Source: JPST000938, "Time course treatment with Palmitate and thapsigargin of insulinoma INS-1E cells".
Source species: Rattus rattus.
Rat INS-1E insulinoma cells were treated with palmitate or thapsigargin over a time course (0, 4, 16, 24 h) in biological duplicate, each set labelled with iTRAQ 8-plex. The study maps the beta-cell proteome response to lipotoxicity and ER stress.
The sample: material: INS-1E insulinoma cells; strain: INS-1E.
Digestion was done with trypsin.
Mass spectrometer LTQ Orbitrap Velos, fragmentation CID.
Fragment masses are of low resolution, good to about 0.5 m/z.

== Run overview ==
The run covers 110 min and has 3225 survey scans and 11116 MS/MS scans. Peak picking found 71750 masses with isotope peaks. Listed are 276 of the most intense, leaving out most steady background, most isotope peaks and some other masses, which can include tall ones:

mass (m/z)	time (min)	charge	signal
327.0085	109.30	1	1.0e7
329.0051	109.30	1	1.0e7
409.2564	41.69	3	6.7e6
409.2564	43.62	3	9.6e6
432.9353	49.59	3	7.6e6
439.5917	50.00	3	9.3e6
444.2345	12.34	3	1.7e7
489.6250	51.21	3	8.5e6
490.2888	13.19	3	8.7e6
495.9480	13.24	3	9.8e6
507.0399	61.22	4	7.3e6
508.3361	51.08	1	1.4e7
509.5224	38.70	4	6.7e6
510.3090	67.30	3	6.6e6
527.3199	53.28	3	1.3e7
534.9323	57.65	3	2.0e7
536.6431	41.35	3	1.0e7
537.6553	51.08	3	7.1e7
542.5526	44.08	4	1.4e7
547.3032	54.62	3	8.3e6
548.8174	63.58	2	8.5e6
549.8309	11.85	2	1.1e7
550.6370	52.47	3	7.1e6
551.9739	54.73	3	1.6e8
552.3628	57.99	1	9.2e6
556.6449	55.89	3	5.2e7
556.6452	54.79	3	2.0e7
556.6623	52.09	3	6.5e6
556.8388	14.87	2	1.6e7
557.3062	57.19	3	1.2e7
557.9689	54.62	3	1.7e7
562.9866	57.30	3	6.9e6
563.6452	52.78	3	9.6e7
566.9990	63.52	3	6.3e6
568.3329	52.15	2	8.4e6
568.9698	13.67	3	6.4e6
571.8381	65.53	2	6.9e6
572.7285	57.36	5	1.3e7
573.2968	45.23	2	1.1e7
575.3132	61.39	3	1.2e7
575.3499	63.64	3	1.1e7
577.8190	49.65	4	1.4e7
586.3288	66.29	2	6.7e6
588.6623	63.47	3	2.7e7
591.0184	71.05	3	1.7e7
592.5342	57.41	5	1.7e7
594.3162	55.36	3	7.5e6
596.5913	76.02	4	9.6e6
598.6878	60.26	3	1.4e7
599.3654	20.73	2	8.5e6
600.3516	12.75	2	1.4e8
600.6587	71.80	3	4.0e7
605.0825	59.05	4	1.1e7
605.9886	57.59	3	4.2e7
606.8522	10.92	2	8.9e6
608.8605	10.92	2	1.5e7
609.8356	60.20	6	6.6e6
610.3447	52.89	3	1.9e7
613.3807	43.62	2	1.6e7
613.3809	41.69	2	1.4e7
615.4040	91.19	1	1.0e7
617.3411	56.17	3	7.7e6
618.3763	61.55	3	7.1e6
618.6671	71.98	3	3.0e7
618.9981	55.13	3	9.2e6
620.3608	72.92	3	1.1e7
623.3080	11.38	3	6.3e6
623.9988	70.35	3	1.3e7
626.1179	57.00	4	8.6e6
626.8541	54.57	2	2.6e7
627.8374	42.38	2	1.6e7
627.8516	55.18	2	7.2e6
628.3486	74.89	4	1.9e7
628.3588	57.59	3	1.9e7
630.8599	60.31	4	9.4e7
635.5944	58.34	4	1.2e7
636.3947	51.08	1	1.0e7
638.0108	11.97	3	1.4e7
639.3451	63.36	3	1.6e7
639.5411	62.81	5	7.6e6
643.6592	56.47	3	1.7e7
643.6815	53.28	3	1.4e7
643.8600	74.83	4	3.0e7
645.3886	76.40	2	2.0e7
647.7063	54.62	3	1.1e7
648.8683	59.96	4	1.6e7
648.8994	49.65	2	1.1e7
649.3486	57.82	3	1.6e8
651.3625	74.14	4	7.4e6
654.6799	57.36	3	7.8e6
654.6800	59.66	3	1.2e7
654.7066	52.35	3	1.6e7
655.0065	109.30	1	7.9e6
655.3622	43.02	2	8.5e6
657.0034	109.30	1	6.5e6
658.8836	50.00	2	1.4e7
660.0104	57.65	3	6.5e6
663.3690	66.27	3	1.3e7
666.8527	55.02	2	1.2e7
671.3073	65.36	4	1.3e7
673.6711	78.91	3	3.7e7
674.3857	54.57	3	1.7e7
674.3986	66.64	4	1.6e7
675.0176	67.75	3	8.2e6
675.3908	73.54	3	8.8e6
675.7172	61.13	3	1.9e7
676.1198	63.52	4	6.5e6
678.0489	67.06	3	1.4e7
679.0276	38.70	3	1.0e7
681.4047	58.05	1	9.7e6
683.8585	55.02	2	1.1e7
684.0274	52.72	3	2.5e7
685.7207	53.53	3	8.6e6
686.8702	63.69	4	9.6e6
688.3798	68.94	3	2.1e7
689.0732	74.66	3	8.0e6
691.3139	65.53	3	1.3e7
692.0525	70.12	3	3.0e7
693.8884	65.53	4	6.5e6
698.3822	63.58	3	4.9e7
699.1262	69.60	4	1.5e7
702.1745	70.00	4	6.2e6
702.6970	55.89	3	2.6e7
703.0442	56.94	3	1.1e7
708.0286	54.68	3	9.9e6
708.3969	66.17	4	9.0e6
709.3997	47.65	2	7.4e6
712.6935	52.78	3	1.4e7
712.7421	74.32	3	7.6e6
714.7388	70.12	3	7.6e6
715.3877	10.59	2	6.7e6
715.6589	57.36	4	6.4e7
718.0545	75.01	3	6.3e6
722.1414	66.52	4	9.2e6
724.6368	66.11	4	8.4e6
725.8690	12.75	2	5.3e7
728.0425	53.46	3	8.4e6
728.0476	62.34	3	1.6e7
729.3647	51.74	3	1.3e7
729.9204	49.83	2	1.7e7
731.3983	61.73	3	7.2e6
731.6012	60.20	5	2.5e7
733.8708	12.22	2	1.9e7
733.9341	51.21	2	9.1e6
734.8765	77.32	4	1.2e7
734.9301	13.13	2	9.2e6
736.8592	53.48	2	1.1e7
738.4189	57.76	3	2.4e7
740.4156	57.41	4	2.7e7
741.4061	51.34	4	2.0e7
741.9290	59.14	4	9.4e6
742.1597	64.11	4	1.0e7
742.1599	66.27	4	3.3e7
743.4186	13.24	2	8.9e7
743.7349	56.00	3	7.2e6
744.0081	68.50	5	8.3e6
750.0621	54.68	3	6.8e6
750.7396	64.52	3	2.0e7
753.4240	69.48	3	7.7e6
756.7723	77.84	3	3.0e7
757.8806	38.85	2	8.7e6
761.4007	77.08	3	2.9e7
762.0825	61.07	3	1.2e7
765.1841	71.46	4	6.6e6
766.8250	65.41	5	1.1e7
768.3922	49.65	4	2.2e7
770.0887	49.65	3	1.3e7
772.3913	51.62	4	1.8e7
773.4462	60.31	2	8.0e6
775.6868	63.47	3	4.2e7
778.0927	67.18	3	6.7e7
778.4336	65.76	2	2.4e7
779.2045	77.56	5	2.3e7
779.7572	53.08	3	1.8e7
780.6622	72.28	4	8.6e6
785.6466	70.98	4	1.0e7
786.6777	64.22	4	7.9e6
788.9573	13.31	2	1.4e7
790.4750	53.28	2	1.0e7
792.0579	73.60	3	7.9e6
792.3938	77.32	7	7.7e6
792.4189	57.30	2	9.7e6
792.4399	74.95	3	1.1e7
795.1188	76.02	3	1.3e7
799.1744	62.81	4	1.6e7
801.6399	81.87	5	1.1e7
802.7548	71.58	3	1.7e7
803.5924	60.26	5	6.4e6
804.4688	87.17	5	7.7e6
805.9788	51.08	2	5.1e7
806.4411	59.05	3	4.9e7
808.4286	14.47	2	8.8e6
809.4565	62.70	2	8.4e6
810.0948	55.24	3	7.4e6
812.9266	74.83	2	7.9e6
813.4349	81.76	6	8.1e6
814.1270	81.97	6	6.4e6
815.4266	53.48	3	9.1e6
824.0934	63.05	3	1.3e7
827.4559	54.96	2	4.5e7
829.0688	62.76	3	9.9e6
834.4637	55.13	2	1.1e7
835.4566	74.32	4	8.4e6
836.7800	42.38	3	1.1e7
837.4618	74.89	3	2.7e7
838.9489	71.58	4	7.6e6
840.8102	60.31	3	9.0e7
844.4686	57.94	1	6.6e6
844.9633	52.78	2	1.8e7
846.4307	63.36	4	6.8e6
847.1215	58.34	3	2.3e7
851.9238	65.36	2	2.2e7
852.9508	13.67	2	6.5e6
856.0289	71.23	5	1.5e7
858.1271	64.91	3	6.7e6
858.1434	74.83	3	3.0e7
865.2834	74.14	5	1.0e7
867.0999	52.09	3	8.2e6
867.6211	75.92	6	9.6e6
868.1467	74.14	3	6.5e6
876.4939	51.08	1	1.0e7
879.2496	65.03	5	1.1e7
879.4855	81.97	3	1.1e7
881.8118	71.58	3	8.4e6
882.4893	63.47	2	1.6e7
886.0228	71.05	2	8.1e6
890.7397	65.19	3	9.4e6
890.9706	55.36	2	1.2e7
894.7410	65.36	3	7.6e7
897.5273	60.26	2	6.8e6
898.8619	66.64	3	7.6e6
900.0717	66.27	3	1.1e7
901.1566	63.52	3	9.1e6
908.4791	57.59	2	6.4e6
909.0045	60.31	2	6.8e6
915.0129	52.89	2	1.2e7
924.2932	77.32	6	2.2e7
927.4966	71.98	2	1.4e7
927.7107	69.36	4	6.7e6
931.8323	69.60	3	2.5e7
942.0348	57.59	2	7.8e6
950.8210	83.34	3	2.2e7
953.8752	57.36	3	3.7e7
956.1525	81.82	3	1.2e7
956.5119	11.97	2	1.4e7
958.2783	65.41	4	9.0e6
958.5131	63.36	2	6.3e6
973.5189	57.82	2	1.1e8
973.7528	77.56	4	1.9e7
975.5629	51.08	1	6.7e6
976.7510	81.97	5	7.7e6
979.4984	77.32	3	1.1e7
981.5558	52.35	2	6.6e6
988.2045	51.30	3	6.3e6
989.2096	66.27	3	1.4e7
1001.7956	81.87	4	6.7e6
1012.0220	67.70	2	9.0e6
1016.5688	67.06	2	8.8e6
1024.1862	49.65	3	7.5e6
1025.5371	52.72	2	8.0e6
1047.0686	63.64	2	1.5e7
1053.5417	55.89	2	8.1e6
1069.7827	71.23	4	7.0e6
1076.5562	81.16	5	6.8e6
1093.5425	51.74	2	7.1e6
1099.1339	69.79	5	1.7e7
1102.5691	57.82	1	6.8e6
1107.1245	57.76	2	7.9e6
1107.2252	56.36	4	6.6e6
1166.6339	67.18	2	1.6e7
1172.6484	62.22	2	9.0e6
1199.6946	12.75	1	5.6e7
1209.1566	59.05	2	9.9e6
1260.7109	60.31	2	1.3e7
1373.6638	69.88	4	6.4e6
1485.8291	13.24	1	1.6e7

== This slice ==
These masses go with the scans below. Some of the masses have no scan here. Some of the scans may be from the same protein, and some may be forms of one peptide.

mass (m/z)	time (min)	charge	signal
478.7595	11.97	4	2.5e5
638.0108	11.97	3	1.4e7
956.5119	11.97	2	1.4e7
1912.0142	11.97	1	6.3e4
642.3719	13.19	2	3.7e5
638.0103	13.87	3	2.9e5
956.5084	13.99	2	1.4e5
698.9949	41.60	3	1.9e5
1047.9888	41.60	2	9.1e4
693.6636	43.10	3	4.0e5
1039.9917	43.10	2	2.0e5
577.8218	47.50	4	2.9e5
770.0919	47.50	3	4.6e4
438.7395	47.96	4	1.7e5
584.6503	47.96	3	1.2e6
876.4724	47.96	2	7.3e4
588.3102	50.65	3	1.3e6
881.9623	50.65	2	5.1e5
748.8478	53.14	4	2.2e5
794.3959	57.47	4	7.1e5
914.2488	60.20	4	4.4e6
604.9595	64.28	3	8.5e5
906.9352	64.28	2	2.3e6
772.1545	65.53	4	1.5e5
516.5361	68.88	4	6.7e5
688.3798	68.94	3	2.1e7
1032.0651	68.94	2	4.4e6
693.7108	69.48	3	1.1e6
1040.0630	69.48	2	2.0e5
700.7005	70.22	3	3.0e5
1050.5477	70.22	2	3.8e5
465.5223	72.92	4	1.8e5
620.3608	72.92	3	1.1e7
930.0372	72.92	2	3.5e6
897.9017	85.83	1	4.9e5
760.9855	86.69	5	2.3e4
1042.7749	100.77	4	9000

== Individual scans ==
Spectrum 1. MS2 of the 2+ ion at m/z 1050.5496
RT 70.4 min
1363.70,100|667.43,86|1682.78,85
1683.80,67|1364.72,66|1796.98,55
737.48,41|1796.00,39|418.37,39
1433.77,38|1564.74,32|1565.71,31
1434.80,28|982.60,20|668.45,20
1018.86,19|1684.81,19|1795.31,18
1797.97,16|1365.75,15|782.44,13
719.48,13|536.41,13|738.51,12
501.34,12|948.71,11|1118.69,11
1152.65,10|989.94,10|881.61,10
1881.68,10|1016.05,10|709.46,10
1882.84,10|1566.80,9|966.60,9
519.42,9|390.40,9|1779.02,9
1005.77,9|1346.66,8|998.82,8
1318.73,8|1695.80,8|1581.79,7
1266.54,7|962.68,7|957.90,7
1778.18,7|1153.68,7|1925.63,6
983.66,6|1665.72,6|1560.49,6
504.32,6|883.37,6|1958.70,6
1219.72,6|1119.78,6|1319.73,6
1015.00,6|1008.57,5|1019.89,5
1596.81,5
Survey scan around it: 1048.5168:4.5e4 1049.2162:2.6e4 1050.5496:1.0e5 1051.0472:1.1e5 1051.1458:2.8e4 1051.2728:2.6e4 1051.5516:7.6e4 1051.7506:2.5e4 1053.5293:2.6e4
Identified fragments:
1363.70,y12
667.43,y5
1682.78,y14
1683.80,y14 M+1
1364.72,y12 M+1
1796.98,b13
737.48,b3
418.37,b1
1433.77,b10
1434.80,b10 M+1
982.60,y8
668.45,y5 M+1
1797.97,b13 M+1
782.44,y6
719.48,b3-H2O
738.51,b3 M+1
501.34,b2-H2O
948.71,b5
1118.69,b7
1152.65,y10
881.61,y7
709.46,a3
519.42,b2
390.40,a1
1779.02,b13-H2O
1005.77,b6
1346.66,y12-NH3
1318.73,b9
1581.79,y13
1153.68,y10 M+1
983.66,y8 M+1
1665.72,y14-NH3
504.32,y4
1219.72,b8
1119.78,b7 M+1
1319.73,b9 M+1
1596.81,b11
Proposed peptides:
#1 (itraq8)-ITW(diox)PNGLTVDYVTER: 90%

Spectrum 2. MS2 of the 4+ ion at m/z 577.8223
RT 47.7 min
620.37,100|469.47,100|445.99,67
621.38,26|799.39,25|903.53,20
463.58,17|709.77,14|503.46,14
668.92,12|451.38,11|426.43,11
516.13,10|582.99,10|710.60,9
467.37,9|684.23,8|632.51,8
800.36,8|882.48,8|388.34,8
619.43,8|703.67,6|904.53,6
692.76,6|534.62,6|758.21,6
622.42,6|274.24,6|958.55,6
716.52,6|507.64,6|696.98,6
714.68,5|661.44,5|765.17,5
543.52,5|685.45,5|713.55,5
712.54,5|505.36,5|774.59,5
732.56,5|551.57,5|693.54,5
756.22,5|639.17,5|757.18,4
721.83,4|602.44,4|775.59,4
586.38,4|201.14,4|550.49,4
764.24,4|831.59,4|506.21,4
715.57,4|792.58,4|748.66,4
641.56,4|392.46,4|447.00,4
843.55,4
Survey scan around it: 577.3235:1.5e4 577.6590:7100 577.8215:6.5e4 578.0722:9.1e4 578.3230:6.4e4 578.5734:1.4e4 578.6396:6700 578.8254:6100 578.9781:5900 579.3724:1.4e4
Identified fragments:
620.37,b3
469.47,y9³⁺
445.99,y5²⁺
621.38,b3 M+1
903.53,b6
709.77,b10²⁺
503.46,y6²⁺
426.43,y8³⁺
904.53,b6 M+1
661.44,y3-NH3
505.36,b2
Proposed peptides:
#1 (itraq8)-SLDPADERDDVLAK(itraq8)R: 99%

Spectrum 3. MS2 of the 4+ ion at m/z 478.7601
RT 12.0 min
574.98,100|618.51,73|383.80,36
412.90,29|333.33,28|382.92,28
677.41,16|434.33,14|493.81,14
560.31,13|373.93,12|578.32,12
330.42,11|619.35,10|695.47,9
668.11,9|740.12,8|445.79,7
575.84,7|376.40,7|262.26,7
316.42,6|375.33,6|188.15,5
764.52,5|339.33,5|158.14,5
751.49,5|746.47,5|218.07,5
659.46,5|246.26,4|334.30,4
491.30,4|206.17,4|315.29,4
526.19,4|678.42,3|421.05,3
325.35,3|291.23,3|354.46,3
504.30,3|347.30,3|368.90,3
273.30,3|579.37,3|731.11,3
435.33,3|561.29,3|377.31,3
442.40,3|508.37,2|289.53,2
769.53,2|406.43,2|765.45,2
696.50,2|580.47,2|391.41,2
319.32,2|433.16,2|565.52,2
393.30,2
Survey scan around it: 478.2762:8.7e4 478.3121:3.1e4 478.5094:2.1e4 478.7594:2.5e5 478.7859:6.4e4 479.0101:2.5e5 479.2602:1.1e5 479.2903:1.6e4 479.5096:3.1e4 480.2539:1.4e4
Identified fragments:
574.98,y7²⁺
618.51,y8²⁺
383.80,y7³⁺
412.90,y8³⁺
677.41,b4
434.33,b1
493.81,y11³⁺
560.31,b3-H2O
578.32,b3
619.35,y5
668.11,y9²⁺
740.12,y11²⁺
375.33,y3
764.52,b5
158.14,y1-NH3
746.47,b5-H2O
246.26,y2
491.30,b2
678.42,b4 M+1
504.30,y4
579.37,b3 M+1
435.33,b1 M+1
561.29,b3-H2O M+1
769.53,b9²⁺
765.45,b5 M+1
Proposed peptides:
#1 (itraq8)-EGSVSPK(itraq8)DEEAR: 99%

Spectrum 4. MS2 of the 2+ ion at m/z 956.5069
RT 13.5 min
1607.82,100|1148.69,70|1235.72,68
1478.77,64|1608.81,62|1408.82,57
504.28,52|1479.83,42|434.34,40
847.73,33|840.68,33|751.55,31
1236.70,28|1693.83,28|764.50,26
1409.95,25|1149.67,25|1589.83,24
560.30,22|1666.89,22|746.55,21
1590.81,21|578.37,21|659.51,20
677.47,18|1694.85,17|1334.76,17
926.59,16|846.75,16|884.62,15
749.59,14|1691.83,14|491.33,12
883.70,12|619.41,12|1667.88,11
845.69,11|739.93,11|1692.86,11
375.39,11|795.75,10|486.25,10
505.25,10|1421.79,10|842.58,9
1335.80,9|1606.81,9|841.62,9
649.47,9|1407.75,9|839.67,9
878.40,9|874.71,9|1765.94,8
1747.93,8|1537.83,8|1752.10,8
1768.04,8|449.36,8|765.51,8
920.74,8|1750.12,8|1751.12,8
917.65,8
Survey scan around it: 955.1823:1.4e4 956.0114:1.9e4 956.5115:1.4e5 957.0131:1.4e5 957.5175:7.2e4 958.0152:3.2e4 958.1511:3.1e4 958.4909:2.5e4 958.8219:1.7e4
The same neutral mass as scan 3, at another charge. Recurring here: that scan's b2, b3, b4, b5, y3, y4, y5 and y11²⁺.
Identified fragments:
1148.69,y7
1235.72,y8
1478.77,y11
1408.82,b8
504.28,y4
1479.83,y11 M+1
434.34,b1
1236.70,y8 M+1
764.50,b5
1409.95,b8 M+1
1149.67,y7 M+1
560.30,b3-H2O
1666.89,b10
746.55,b5-H2O
578.37,b3
659.51,b4-H2O
677.47,b4
1334.76,y9
491.33,b2
619.41,y5
1667.88,b10 M+1
739.93,y11²⁺
375.39,y3
486.25,y4-H2O
505.25,y4 M+1
1421.79,y10
1335.80,y9 M+1
649.47,a4
1537.83,b9
765.51,b5 M+1
Proposed peptides:
#1 (itraq8)-EGSVSPK(itraq8)DEEAR: 90%

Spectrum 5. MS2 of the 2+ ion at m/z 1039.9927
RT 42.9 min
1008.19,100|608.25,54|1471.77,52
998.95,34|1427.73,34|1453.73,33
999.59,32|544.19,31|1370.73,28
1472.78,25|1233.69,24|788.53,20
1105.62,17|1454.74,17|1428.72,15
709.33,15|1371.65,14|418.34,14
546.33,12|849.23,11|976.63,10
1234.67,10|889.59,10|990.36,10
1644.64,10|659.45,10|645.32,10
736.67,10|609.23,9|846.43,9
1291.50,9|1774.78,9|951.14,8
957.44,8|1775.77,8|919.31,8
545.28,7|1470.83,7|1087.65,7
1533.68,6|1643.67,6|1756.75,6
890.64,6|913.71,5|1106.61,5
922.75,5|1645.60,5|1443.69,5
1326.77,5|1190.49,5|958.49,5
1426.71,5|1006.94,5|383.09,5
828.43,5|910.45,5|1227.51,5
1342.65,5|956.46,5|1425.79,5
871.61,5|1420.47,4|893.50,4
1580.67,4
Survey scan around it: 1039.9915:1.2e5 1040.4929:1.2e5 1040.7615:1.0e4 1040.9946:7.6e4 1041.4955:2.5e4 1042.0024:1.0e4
Identified fragments:
608.25,y5
1471.77,b10
1453.73,b10-H2O
1370.73,b9
1472.78,b10 M+1
1233.69,b8
788.53,b4
1105.62,b7
709.33,y6
1371.65,b9 M+1
418.34,b1
546.33,b2
849.23,b12²⁺
976.63,b6
1234.67,b8 M+1
889.59,b5
1644.64,y14-NH3
659.45,b3
736.67,b10²⁺
609.23,y5 M+1
846.43,y7
1291.50,y11
951.14,b14²⁺
957.44,y8-NH3
1087.65,b7-H2O
1533.68,y13
1643.67,y14-H2O
890.64,b5 M+1
1106.61,b7 M+1
1645.60,y14-NH3 M+1
1190.49,y10
383.09,y3
828.43,y7-H2O
956.46,y8-H2O
871.61,b5-H2O
1420.47,y12
Proposed peptides:
#1 (itraq8)-IQLETSEQHTPQM(ox)GC(cam): 99%

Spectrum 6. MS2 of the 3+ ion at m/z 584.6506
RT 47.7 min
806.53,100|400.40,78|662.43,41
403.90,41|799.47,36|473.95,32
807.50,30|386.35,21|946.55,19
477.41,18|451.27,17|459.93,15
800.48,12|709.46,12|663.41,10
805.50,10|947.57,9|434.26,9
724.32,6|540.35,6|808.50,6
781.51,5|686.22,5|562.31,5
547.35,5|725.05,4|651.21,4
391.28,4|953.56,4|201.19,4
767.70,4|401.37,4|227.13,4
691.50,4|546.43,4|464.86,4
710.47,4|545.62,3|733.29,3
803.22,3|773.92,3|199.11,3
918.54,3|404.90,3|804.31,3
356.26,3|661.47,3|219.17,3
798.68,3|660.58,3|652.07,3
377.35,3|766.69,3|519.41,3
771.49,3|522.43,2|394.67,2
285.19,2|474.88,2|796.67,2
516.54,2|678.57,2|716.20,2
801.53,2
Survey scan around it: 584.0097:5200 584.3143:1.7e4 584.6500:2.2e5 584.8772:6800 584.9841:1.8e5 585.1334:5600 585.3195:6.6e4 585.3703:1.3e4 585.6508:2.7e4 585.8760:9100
Identified fragments:
806.53,y4
400.40,b4²⁺
662.43,b3
403.90,y4²⁺
799.47,b4
473.95,b5²⁺
807.50,y4 M+1
946.55,b5
477.41,y5²⁺
451.27,y1
800.48,b4 M+1
709.46,y3
663.41,b3 M+1
947.57,b5 M+1
434.26,b1
547.35,b2
953.56,y5
710.47,y3 M+1
519.41,a2
522.43,b6²⁺
Proposed peptides:
#1 (itraq8)-ELDHFPEEK(itraq8): 99%

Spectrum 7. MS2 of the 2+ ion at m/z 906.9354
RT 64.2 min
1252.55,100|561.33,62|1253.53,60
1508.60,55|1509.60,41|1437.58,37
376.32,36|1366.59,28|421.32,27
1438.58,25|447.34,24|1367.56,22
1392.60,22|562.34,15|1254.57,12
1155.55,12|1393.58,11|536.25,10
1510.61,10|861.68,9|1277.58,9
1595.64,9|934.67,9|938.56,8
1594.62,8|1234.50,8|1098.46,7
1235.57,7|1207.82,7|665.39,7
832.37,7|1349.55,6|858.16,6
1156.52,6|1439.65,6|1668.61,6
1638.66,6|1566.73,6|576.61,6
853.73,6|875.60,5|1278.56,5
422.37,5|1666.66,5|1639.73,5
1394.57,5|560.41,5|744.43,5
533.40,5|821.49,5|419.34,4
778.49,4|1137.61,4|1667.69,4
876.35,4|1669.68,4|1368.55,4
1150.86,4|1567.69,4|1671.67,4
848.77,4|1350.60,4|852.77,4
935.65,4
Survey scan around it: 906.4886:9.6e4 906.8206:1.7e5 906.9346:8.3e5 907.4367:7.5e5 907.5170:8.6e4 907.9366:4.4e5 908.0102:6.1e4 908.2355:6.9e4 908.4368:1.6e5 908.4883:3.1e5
Identified fragments:
1252.55,y10
561.33,b3
1253.53,y10 M+1
1437.58,y12
376.32,b1
1366.59,y11
421.32,y3
1438.58,y12 M+1
447.34,b2
1367.56,y11 M+1
1392.60,b10
562.34,b3 M+1
1155.55,y9
1393.58,b10 M+1
536.25,y4
1277.58,b9
938.56,y7
1234.50,y10-H2O
1098.46,y8
665.39,y5
1349.55,y11-NH3
1156.52,y9 M+1
1638.66,b12
1278.56,b9 M+1
422.37,y3 M+1
1639.73,b12 M+1
533.40,a3
419.34,a2
778.49,y6
1137.61,y9-H2O
1350.60,y11-NH3 M+1
Proposed peptides:
#1 (itraq8)-AANPGC(cam)C(cam)LEDFVR: 99%

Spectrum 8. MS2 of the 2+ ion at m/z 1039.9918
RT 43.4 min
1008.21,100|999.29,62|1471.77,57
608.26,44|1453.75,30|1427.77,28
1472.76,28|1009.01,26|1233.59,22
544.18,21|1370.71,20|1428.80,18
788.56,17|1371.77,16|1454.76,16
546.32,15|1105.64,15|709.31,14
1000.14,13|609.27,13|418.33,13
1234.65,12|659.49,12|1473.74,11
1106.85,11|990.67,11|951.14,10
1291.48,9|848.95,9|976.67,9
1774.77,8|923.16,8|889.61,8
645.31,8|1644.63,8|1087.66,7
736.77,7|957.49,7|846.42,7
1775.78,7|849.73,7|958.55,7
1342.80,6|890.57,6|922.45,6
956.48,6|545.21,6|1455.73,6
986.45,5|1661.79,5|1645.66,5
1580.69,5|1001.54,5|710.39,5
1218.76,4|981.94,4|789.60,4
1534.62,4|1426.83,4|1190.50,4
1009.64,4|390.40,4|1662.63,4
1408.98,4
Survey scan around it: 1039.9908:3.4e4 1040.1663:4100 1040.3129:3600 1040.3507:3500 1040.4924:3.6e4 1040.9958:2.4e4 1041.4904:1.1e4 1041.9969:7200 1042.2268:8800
Same precursor as scan 5 and at about the same time. Recurring here: scan 5's b10, b12²⁺, b14²⁺, y5, y6, y7, y10 and y11.
Identified fragments:
1471.77,b10
608.26,y5
1453.75,b10-H2O
1472.76,b10 M+1
1233.59,b8
1370.71,b9
788.56,b4
1371.77,b9 M+1
546.32,b2
1105.64,b7
709.31,y6
609.27,y5 M+1
418.33,b1
1234.65,b8 M+1
659.49,b3
951.14,b14²⁺
1291.48,y11
848.95,b12²⁺
976.67,b6
889.61,b5
1644.63,y14-NH3
1087.66,b7-H2O
957.49,y8-NH3
846.42,y7
1342.80,a9
922.45,b13²⁺
956.48,y8-H2O
1661.79,y14
1645.66,y14-NH3 M+1
710.39,y6 M+1
789.60,b4 M+1
1190.50,y10
390.40,a1
1662.63,y14 M+1
Proposed peptides:
#1 (itraq8)-IQLETSEQHTPQM(ox)GC(cam): 99%

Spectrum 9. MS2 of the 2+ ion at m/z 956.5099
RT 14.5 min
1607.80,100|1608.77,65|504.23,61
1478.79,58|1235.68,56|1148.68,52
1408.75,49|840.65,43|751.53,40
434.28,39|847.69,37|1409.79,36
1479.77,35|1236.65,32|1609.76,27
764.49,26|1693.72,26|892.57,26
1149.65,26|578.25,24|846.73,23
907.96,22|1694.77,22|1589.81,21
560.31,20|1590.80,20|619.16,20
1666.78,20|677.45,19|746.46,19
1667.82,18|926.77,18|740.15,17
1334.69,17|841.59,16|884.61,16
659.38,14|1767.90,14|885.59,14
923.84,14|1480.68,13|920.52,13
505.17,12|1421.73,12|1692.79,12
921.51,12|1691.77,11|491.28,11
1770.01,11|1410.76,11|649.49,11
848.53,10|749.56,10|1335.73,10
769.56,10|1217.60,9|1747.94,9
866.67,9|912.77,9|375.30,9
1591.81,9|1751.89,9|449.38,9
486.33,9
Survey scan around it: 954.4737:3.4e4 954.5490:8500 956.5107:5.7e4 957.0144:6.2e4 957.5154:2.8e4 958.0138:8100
The same precursor as scan 4. Shared peaks include that scan's y4, y5, y7, y8, y9, y10, y11 and y11²⁺.
Identified fragments:
504.23,y4
1478.79,y11
1235.68,y8
1148.68,y7
1408.75,b8
434.28,b1
1409.79,b8 M+1
1479.77,y11 M+1
1236.65,y8 M+1
764.49,b5
1149.65,y7 M+1
578.25,b3
560.31,b3-H2O
619.16,y5
1666.78,b10
677.45,b4
746.46,b5-H2O
1667.82,b10 M+1
740.15,y11²⁺
1334.69,y9
659.38,b4-H2O
505.17,y4 M+1
1421.73,y10
491.28,b2
649.49,a4
1335.73,y9 M+1
769.56,b9²⁺
375.30,y3
486.33,y4-H2O
Proposed peptides:
#1 (itraq8)-EGSVSPK(itraq8)DEEAR: 99%

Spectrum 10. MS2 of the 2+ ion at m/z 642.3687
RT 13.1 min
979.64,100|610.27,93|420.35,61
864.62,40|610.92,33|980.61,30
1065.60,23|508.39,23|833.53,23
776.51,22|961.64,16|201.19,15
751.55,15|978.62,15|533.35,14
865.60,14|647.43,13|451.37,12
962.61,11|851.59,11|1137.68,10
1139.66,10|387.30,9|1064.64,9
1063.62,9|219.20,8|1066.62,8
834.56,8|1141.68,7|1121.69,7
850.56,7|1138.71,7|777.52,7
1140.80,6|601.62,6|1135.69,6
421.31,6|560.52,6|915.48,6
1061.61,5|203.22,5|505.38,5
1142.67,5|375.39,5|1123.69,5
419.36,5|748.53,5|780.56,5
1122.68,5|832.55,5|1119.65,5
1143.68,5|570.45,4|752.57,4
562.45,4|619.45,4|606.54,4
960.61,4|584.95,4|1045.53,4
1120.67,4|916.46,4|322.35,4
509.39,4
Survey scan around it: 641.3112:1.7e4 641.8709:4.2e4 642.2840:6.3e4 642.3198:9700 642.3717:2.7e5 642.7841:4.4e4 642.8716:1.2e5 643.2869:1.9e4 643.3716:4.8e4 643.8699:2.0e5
Identified fragments: -
Proposed peptides: unassigned

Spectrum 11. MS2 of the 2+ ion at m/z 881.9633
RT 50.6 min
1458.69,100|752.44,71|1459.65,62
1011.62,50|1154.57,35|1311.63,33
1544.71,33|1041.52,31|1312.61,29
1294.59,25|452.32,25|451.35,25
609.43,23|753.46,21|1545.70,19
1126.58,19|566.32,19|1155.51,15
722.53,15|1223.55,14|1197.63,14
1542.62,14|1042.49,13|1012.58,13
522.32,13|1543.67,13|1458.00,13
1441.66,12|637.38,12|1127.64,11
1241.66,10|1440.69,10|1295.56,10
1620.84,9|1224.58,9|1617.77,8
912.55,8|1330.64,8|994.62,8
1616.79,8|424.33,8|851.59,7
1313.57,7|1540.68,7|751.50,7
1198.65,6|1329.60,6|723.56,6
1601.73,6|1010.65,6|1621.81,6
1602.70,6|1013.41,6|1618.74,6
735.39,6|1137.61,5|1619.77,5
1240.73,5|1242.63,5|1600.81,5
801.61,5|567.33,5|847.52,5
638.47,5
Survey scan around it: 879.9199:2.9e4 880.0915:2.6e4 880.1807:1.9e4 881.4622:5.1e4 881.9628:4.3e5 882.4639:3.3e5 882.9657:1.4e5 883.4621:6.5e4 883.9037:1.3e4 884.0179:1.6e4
Identified fragments:
752.44,b4
1011.62,y6
1154.57,b7
1311.63,y9
1041.52,b6
1294.59,b9-H2O
452.32,b1
451.35,y1
609.43,y3 or a3
753.46,b4 M+1
1126.58,y7
566.32,b2
1155.51,b7 M+1
722.53,y4
1223.55,b8-H2O
1197.63,y8
1042.49,b6 M+1
1012.58,y6 M+1
522.32,y2
637.38,b3
1127.64,y7 M+1
1241.66,b8
1295.56,b9-H2O M+1
912.55,b5
994.62,y6-NH3
424.33,a1
851.59,y5
1198.65,y8 M+1
723.56,y4 M+1
735.39,b4-NH3
1137.61,b7-NH3
1242.63,b8 M+1
567.33,b2 M+1
638.47,b3 M+1
Proposed peptides:
#1 (itraq8)-FNADC(cam)ELSAK(itraq8): 99%

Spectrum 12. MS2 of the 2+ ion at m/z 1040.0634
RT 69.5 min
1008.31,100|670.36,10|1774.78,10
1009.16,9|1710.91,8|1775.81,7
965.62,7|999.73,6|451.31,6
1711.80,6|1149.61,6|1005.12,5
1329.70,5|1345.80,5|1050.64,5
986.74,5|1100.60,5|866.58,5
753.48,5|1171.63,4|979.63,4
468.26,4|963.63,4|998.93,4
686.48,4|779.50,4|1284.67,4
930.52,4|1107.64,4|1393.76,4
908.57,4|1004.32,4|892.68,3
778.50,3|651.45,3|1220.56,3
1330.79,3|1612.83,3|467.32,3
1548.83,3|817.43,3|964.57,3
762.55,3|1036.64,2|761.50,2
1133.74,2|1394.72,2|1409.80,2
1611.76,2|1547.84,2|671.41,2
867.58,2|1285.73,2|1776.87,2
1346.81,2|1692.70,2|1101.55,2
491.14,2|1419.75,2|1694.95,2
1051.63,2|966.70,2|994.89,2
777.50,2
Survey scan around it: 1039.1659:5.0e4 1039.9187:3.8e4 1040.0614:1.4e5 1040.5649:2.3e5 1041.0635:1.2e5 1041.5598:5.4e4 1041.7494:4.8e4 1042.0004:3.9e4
Identified fragments:
670.36,b3
451.31,y1
468.26,b1
963.63,y6
779.50,y4
892.68,y5
651.45,y3
964.57,y6 M+1
761.50,y4-H2O
1133.74,y8
1409.80,y10
671.41,b3 M+1
Proposed peptides:
#1 (itraq8)-YSDM(diox)IVAAIQAEK(itraq8): 40%

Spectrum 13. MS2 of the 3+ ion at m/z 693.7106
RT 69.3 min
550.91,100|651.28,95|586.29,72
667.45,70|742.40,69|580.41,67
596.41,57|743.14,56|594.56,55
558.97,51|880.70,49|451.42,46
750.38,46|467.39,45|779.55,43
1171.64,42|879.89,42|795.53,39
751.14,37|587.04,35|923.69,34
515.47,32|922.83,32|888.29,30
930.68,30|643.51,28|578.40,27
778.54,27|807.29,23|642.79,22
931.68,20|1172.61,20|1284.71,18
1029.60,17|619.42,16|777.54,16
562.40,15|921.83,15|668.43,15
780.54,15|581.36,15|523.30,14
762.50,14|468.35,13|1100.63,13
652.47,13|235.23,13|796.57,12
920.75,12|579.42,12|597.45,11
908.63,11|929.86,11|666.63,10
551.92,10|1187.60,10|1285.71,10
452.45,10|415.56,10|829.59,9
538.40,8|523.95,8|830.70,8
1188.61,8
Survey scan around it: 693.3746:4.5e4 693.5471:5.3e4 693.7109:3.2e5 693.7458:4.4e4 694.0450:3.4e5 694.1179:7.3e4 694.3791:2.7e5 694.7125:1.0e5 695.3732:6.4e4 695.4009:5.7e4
Identified fragments:
651.28,y3 or b9²⁺
580.41,y2
594.56,b8²⁺
558.97,b7²⁺
451.42,y1
750.38,b11²⁺
779.55,y4
562.40,y2-H2O
780.54,y4 M+1
581.36,y2 M+1
523.30,b6²⁺
762.50,y4-NH3
1187.60,b8
452.45,y1 M+1
1188.61,b8 M+1
Proposed peptides:
#1 (itraq8)-YSDM(diox)IVAAIQAEK(itraq8): 85%

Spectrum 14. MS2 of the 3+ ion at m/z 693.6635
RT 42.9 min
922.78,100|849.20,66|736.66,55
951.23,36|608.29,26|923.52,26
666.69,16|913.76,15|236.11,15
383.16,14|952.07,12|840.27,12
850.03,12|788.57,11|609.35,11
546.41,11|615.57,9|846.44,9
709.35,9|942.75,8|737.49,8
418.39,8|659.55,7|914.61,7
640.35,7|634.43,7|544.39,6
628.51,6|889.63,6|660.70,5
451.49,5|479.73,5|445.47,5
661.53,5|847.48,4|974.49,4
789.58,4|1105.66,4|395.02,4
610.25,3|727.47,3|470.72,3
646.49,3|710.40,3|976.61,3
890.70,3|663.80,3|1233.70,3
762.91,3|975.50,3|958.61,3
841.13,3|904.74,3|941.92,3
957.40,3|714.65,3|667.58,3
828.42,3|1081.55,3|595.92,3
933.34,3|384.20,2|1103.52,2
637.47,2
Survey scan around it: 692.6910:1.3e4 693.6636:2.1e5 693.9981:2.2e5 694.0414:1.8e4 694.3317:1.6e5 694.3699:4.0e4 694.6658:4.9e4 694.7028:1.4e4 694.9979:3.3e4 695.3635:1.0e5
Same neutral mass as scan 8, in a different charge state and at about the same time. Shared peaks include scan 8's b7, b8, b12²⁺, b13²⁺, b14²⁺, y5, y6 and y7.
Identified fragments:
922.78,b13²⁺
849.20,b12²⁺
736.66,b10²⁺
951.23,b14²⁺
608.29,y5
913.76,b13-H2O²⁺
236.11,y2
383.16,y3
840.27,b12-H2O²⁺
788.57,b4
609.35,y5 M+1
546.41,b2
846.44,y7
709.35,y6
418.39,b1
659.55,b3
889.63,b5
847.48,y7 M+1
974.49,y8
789.58,b4 M+1
1105.66,b7
646.49,y11²⁺
710.40,y6 M+1
976.61,b6
890.70,b5 M+1
1233.70,b8
975.50,y8 M+1
958.61,b6-H2O
957.40,y8-NH3
828.42,y7-H2O
595.92,y10²⁺
384.20,y3 M+1
1103.52,y9
Proposed peptides:
#1 (itraq8)-IQLETSEQHTPQM(ox)GC(cam): 99%

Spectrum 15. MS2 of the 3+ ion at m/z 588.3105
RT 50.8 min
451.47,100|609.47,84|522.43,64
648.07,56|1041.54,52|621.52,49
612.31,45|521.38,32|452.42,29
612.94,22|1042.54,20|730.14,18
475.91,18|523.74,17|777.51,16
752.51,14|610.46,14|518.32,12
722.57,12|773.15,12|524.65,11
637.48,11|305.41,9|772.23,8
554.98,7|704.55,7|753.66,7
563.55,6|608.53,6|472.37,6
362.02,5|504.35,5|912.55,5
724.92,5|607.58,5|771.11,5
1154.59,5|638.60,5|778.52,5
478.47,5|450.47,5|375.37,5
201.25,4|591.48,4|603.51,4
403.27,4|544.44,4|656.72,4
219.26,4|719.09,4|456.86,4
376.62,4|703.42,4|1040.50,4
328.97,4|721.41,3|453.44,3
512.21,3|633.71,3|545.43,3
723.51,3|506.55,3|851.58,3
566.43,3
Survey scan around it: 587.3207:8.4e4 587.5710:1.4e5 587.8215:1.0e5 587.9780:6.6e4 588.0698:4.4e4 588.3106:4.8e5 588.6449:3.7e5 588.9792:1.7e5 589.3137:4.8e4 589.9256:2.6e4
Same neutral mass as scan 11, in a different charge state and at about the same time. Recurring here: that scan's b4, b5, b6, b7, y1, y2, y4 and y5.
Identified fragments:
451.47,y1
609.47,y3
522.43,y2
648.07,b9-H2O²⁺
1041.54,b6
621.52,b8²⁺
612.31,b8-H2O²⁺
521.38,b6²⁺
1042.54,b6 M+1
752.51,b4
610.46,y3 M+1
722.57,y4
637.48,b3
305.41,y3²⁺
704.55,y4-H2O
753.66,b4 M+1
912.55,b5
1154.59,b7
638.60,b3 M+1
591.48,y3-H2O
456.86,b5²⁺
723.51,y4 M+1
506.55,y6²⁺
851.58,y5
566.43,b2
Proposed peptides:
#1 (itraq8)-FNADC(cam)ELSAK(itraq8): 99%

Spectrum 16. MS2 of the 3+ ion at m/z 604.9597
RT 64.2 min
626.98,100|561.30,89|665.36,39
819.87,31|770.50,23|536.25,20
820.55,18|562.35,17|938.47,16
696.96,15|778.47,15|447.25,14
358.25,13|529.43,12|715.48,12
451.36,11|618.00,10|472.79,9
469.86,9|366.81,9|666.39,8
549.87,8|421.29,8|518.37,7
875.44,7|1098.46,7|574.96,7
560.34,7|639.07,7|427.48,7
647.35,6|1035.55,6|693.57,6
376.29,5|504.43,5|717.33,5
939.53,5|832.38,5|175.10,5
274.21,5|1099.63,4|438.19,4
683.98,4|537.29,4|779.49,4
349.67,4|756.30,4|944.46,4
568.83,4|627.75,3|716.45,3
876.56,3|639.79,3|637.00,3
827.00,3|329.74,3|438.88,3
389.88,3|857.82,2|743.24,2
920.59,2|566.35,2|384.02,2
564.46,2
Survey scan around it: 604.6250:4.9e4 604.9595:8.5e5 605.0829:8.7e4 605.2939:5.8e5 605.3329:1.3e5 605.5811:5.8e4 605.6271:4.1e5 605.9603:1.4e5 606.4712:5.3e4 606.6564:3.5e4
Same neutral mass as scan 7, in a different charge state and at about the same time. Shared peaks include that scan's b2, b3, y3, y4, y5, y6, y7 and y8.
Identified fragments:
626.98,y10²⁺
561.30,b3
665.36,y5
819.87,b12²⁺
770.50,b11²⁺
536.25,y4
562.35,b3 M+1
938.47,y7
696.96,b10²⁺
778.47,y6
447.25,b2
358.25,b5²⁺
715.48,b5
618.00,y10-H2O²⁺
469.86,y7²⁺
666.39,y5 M+1
549.87,y8²⁺
421.29,y3
875.44,b6
1098.46,y8
574.96,b8²⁺
647.35,y5-H2O
1035.55,b7
376.29,b1
939.53,y7 M+1
175.10,y1
274.21,y2
1099.63,y8 M+1
683.98,y11²⁺
537.29,y4 M+1
779.49,y6 M+1
716.45,b5 M+1
876.56,b6 M+1
389.88,y6²⁺
Proposed peptides:
#1 (itraq8)-AANPGC(cam)C(cam)LEDFVR: 99%

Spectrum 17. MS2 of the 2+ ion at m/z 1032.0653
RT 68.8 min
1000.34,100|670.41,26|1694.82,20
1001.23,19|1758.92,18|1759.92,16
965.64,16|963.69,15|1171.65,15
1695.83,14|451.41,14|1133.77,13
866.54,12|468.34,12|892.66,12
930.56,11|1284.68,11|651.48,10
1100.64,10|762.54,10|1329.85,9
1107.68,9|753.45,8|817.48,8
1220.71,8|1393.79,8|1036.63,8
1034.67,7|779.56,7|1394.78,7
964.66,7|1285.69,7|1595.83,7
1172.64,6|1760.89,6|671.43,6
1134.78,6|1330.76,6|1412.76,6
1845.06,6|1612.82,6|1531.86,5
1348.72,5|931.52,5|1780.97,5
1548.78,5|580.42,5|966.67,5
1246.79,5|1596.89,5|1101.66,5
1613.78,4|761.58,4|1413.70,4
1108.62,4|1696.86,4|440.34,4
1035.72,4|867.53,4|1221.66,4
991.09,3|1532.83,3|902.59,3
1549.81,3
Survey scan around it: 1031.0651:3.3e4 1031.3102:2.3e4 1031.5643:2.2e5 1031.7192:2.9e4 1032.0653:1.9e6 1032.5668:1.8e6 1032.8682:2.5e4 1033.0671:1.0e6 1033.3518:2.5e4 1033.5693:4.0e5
Relative to scan 13, the neutral mass is about 15.99 Da lighter. Shared peaks include that scan's y1, y2 and y4. Moved by the same mass: scan 13's b8 to 1171.65.
Identified fragments:
670.41,b3
963.69,y6
1171.65,b8
451.41,y1
1133.77,y8
468.34,b1
892.66,y5
930.56,b5
1284.68,b9
651.48,y3
1100.64,b7
762.54,y4-NH3
817.48,b4
1393.79,y10
1034.67,y7
779.56,y4
964.66,y6 M+1
1285.69,b9 M+1
1595.83,b12-NH3
1172.64,b8 M+1
671.43,b3 M+1
1134.78,y8 M+1
1412.76,b10
1612.82,b12
931.52,b5 M+1
580.42,y2
1246.79,y9
1596.89,b12-NH3 M+1
1101.66,b7 M+1
1613.78,b12 M+1
761.58,y4-H2O
1413.70,b10 M+1
440.34,a1
1035.72,y7 M+1
902.59,a5
Proposed peptides:
#1 (itraq8)-YSDM(ox)IVAAIQAEK(itraq8): 99%

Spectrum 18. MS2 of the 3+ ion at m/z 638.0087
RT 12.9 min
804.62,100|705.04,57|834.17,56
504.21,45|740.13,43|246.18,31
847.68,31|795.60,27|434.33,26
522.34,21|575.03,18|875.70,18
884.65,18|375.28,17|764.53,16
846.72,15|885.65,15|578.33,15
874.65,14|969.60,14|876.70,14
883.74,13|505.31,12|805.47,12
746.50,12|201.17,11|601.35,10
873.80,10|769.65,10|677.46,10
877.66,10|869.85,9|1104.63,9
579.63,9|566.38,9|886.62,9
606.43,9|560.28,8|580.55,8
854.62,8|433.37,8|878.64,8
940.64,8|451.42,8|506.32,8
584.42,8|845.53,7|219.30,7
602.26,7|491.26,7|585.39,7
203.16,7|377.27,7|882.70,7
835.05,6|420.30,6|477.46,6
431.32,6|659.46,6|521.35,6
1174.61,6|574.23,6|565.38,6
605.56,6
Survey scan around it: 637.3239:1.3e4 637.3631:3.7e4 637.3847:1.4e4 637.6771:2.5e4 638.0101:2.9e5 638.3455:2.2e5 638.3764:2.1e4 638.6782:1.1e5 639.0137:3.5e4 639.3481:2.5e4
Same neutral mass as scan 9, in a different charge state, but 2 min earlier. Shared peaks include that scan's b2, b3, b4, b5, b9²⁺, y3, y4 and y11²⁺.
Identified fragments:
705.04,b8²⁺
834.17,b10²⁺
504.21,y4
740.13,y11²⁺
246.18,y2
434.33,b1
575.03,y7²⁺
375.28,y3
764.53,b5
578.33,b3
505.31,y4 M+1
746.50,b5-H2O
601.35,y5-H2O
769.65,b9²⁺
677.46,b4
869.85,b11²⁺
560.28,b3-H2O
491.26,b2
431.32,b6²⁺
Proposed peptides:
#1 (itraq8)-EGSVSPK(itraq8)DEEAR: 99%

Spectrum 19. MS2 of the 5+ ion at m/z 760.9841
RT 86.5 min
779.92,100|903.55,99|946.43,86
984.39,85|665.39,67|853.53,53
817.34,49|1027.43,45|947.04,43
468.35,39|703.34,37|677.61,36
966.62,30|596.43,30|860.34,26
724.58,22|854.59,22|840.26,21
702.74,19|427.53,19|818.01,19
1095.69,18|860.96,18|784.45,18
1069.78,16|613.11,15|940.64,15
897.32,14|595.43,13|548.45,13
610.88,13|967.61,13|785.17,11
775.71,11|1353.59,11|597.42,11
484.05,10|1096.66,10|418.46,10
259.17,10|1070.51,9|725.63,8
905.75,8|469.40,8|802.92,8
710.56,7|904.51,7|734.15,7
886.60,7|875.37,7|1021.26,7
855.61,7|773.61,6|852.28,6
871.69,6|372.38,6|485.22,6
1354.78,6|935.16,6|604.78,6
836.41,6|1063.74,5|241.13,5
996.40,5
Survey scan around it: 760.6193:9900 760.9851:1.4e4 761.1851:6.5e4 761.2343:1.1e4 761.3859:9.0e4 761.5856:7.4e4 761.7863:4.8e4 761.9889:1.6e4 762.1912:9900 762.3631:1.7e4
Identified fragments:
853.53,b4
468.35,b1
677.61,b8²⁺
966.62,b5
596.43,b2
724.58,b3
854.59,b4 M+1
840.26,b11-H2O²⁺
702.74,y12³⁺
427.53,b4²⁺
1095.69,b6
613.11,b7²⁺
595.43,y3
548.45,b6²⁺
967.61,b5 M+1
1353.59,b8 or y17²⁺
597.42,b2 M+1
484.05,b5²⁺
1096.66,b6 M+1
725.63,b3 M+1
905.75,b12²⁺
469.40,b1 M+1
836.41,b4-NH3
Proposed peptides:
#1 (itraq8)-YQQELEEEITELYENFC(cam)K(itraq8)HNGSK(itraq8): 90%

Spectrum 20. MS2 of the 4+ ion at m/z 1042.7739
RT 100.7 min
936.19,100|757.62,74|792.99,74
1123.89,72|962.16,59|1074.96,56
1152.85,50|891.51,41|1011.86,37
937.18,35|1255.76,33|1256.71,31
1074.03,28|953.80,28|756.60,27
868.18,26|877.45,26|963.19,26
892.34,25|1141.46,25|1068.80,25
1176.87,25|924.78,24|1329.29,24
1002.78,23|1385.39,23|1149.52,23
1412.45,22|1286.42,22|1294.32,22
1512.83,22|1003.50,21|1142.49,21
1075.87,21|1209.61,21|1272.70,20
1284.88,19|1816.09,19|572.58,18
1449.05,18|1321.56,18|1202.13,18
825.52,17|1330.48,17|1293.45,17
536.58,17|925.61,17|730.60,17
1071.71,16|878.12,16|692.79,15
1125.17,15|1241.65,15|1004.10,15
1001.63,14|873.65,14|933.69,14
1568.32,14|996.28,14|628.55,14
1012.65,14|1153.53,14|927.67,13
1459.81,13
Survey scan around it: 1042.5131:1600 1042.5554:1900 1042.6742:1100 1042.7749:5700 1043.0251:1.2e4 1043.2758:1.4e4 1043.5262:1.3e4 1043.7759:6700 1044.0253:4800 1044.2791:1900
Identified fragments: -
Proposed peptides: unassigned

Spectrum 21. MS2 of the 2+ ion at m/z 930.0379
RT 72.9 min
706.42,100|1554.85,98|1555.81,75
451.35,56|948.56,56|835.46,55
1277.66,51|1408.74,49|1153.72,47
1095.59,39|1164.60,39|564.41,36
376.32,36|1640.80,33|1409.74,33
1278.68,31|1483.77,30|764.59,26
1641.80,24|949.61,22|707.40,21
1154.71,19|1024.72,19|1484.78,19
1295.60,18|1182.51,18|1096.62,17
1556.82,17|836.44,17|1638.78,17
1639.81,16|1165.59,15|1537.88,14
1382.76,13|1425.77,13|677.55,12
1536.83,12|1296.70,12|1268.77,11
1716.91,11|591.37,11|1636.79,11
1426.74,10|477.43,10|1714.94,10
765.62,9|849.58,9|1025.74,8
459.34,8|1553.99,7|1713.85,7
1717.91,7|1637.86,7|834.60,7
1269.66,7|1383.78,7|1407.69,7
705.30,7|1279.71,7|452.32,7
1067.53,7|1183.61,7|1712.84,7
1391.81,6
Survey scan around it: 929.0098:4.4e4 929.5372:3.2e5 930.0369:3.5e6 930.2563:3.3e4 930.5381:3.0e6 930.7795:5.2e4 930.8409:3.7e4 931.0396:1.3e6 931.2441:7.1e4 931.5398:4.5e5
Identified fragments:
706.42,b4
451.35,y1
948.56,b6
835.46,b5
1277.66,b9-H2O
1408.74,b10
1153.72,y7
1095.59,b7
1164.60,b8-H2O
564.41,y2
376.32,b1
1409.74,b10 M+1
1278.68,b9-H2O M+1
1483.77,y10
764.59,y4
949.61,b6 M+1
707.40,b4 M+1
1154.71,y7 M+1
1024.72,y6
1484.78,y10 M+1
1295.60,b9
1182.51,b8
1096.62,b7 M+1
836.44,b5 M+1
1382.76,y9
677.55,y3
1296.70,b9 M+1
1268.77,y8
591.37,b3
477.43,b2
765.62,y4 M+1
1025.74,y6 M+1
459.34,b2-H2O
1269.66,y8 M+1
1383.78,y9 M+1
452.32,y1 M+1
1067.53,a7
1183.61,b8 M+1
1391.81,b10-NH3
Proposed peptides:
#1 (itraq8)-ATNDEIFSILK(itraq8): 99%

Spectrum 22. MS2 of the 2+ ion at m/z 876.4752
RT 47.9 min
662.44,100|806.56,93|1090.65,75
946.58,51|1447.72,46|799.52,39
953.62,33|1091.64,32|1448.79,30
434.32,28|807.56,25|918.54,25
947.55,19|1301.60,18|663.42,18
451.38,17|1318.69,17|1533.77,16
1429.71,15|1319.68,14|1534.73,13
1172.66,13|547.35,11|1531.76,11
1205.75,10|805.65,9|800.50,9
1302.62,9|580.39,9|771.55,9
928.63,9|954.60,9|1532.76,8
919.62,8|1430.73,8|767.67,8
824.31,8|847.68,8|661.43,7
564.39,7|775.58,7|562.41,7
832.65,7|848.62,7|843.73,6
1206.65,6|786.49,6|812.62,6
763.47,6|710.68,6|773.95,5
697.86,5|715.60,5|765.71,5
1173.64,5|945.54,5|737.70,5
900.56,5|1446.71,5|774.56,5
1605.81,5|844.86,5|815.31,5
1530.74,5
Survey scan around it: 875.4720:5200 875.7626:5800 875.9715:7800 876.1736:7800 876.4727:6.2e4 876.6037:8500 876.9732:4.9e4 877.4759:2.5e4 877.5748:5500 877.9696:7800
Same neutral mass as scan 6, in a different charge state and at about the same time. Recurring here: scan 6's b1, b2, b3, b4, b5, y1, y4 and y5.
Identified fragments:
662.44,b3
806.56,y4
1090.65,y6
946.58,b5
799.52,b4
953.62,y5
1091.64,y6 M+1
434.32,b1
807.56,y4 M+1
918.54,a5
947.55,b5 M+1
1301.60,b8
663.42,b3 M+1
451.38,y1
1318.69,y8
1319.68,y8 M+1
1172.66,b7
547.35,b2
1205.75,y7
800.50,b4 M+1
1302.62,b8 M+1
580.39,y2
928.63,b5-H2O
954.60,y5 M+1
562.41,y2-H2O
1206.65,y7 M+1
1173.64,b7 M+1
Proposed peptides:
#1 (itraq8)-ELDHFPEEK(itraq8): 99%

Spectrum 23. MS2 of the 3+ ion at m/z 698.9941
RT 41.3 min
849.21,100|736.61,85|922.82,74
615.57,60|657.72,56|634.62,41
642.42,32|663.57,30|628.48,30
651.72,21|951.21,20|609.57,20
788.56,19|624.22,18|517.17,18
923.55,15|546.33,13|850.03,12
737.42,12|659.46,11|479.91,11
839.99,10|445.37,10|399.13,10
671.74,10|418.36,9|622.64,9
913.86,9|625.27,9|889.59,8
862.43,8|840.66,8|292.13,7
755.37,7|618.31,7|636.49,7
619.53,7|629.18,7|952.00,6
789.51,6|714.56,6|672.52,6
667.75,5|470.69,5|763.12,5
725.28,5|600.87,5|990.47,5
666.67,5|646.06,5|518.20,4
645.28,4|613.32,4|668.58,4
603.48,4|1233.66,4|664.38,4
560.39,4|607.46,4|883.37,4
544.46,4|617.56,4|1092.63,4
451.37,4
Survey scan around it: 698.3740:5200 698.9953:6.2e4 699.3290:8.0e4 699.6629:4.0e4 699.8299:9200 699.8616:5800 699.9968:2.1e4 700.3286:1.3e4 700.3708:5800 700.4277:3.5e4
Relative to scan 5, the neutral mass is about 15.99 Da heavier. Shared peaks include scan 5's b1, b2, b3, b4, b5, b8, b10²⁺ and b12²⁺. Moved by the same mass: that scan's y3 to 399.13, y5 to 624.22, y6 to 725.28, y7 to 862.43.
Identified fragments:
849.21,b12²⁺
736.61,b10²⁺
642.42,b3-NH3
788.56,b4
624.22,y5
546.33,b2
659.46,b3
445.37,b5²⁺
399.13,y3
418.36,b1
625.27,y5 M+1
889.59,b5
862.43,y7
789.51,b4 M+1
725.28,y6
990.47,y8
645.28,y11-H2O²⁺
1233.66,b8
560.39,y9²⁺
544.46,b7-H2O²⁺
617.56,b8²⁺
Proposed peptides:
#1 (itraq8)-IQLETSEQHTPQM(diox)GC(cam): 85%

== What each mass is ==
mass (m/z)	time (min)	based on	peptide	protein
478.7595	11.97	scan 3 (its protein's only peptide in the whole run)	(itraq8)-EGSVSPK(itraq8)DEEAR	Tmx4 (rests on one peptide)
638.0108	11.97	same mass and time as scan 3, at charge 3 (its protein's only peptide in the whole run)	(itraq8)-EGSVSPK(itraq8)DEEAR	Tmx4 (rests on one peptide)
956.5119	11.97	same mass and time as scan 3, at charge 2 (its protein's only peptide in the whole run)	(itraq8)-EGSVSPK(itraq8)DEEAR	Tmx4 (rests on one peptide)
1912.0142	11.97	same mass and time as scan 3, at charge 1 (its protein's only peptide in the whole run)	(itraq8)-EGSVSPK(itraq8)DEEAR	Tmx4 (rests on one peptide)
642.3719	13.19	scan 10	unknown	-
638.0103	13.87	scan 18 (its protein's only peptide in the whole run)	(itraq8)-EGSVSPK(itraq8)DEEAR	Tmx4 (rests on one peptide)
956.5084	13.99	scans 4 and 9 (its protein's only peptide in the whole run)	(itraq8)-EGSVSPK(itraq8)DEEAR	Tmx4 (rests on one peptide)
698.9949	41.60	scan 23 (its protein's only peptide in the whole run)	(itraq8)-IQLETSEQHTPQM(diox)GC(cam)	Rap1gap (rests on one peptide)
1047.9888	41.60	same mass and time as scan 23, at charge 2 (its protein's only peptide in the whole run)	(itraq8)-IQLETSEQHTPQM(diox)GC(cam)	Rap1gap (rests on one peptide)
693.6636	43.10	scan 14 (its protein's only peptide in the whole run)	(itraq8)-IQLETSEQHTPQM(ox)GC(cam)	Rap1gap (rests on one peptide)
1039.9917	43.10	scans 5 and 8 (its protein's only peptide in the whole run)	(itraq8)-IQLETSEQHTPQM(ox)GC(cam)	Rap1gap (rests on one peptide)
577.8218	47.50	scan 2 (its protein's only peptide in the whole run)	(itraq8)-SLDPADERDDVLAK(itraq8)R	Gatad2b (rests on one peptide)
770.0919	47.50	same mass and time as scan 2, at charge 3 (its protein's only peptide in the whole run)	(itraq8)-SLDPADERDDVLAK(itraq8)R	Gatad2b (rests on one peptide)
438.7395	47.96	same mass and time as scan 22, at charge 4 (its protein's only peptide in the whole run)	(itraq8)-ELDHFPEEK(itraq8)	Fech (rests on one peptide)
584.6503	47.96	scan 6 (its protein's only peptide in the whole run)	(itraq8)-ELDHFPEEK(itraq8)	Fech (rests on one peptide)
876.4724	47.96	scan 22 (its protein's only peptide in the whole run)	(itraq8)-ELDHFPEEK(itraq8)	Fech (rests on one peptide)
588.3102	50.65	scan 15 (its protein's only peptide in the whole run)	(itraq8)-FNADC(cam)ELSAK(itraq8)	Mtx3 (rests on one peptide)
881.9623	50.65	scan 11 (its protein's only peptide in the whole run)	(itraq8)-FNADC(cam)ELSAK(itraq8)	Mtx3 (rests on one peptide)
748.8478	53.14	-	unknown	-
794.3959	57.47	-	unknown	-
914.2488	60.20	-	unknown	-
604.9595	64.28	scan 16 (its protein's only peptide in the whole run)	(itraq8)-AANPGC(cam)C(cam)LEDFVR	Rab3gap1 (rests on one peptide)
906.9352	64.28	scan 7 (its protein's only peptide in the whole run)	(itraq8)-AANPGC(cam)C(cam)LEDFVR	Rab3gap1 (rests on one peptide)
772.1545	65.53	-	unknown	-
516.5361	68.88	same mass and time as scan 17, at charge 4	(itraq8)-YSDM(ox)IVAAIQAEK(itraq8)	H1-0
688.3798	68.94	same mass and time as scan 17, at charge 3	(itraq8)-YSDM(ox)IVAAIQAEK(itraq8)	H1-0
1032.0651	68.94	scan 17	(itraq8)-YSDM(ox)IVAAIQAEK(itraq8)	H1-0
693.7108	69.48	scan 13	(itraq8)-YSDM(diox)IVAAIQAEK(itraq8)	H1-0
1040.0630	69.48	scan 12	(itraq8)-YSDM(diox)IVAAIQAEK(itraq8) (only a guess)	H1-0, if the peptide is right
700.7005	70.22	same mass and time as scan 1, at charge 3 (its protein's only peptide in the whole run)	(itraq8)-ITW(diox)PNGLTVDYVTER	Lrp1 (rests on one peptide)
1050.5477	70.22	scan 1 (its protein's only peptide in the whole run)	(itraq8)-ITW(diox)PNGLTVDYVTER	Lrp1 (rests on one peptide)
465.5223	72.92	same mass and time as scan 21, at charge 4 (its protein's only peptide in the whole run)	(itraq8)-ATNDEIFSILK(itraq8)	Ncbp1 (rests on one peptide)
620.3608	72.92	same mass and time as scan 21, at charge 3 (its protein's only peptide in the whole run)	(itraq8)-ATNDEIFSILK(itraq8)	Ncbp1 (rests on one peptide)
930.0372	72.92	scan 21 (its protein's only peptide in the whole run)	(itraq8)-ATNDEIFSILK(itraq8)	Ncbp1 (rests on one peptide)
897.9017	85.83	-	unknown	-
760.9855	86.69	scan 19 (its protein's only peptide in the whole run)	(itraq8)-YQQELEEEITELYENFC(cam)K(itraq8)HNGSK(itraq8)	Atl3 (rests on one peptide)
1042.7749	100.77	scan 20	unknown	-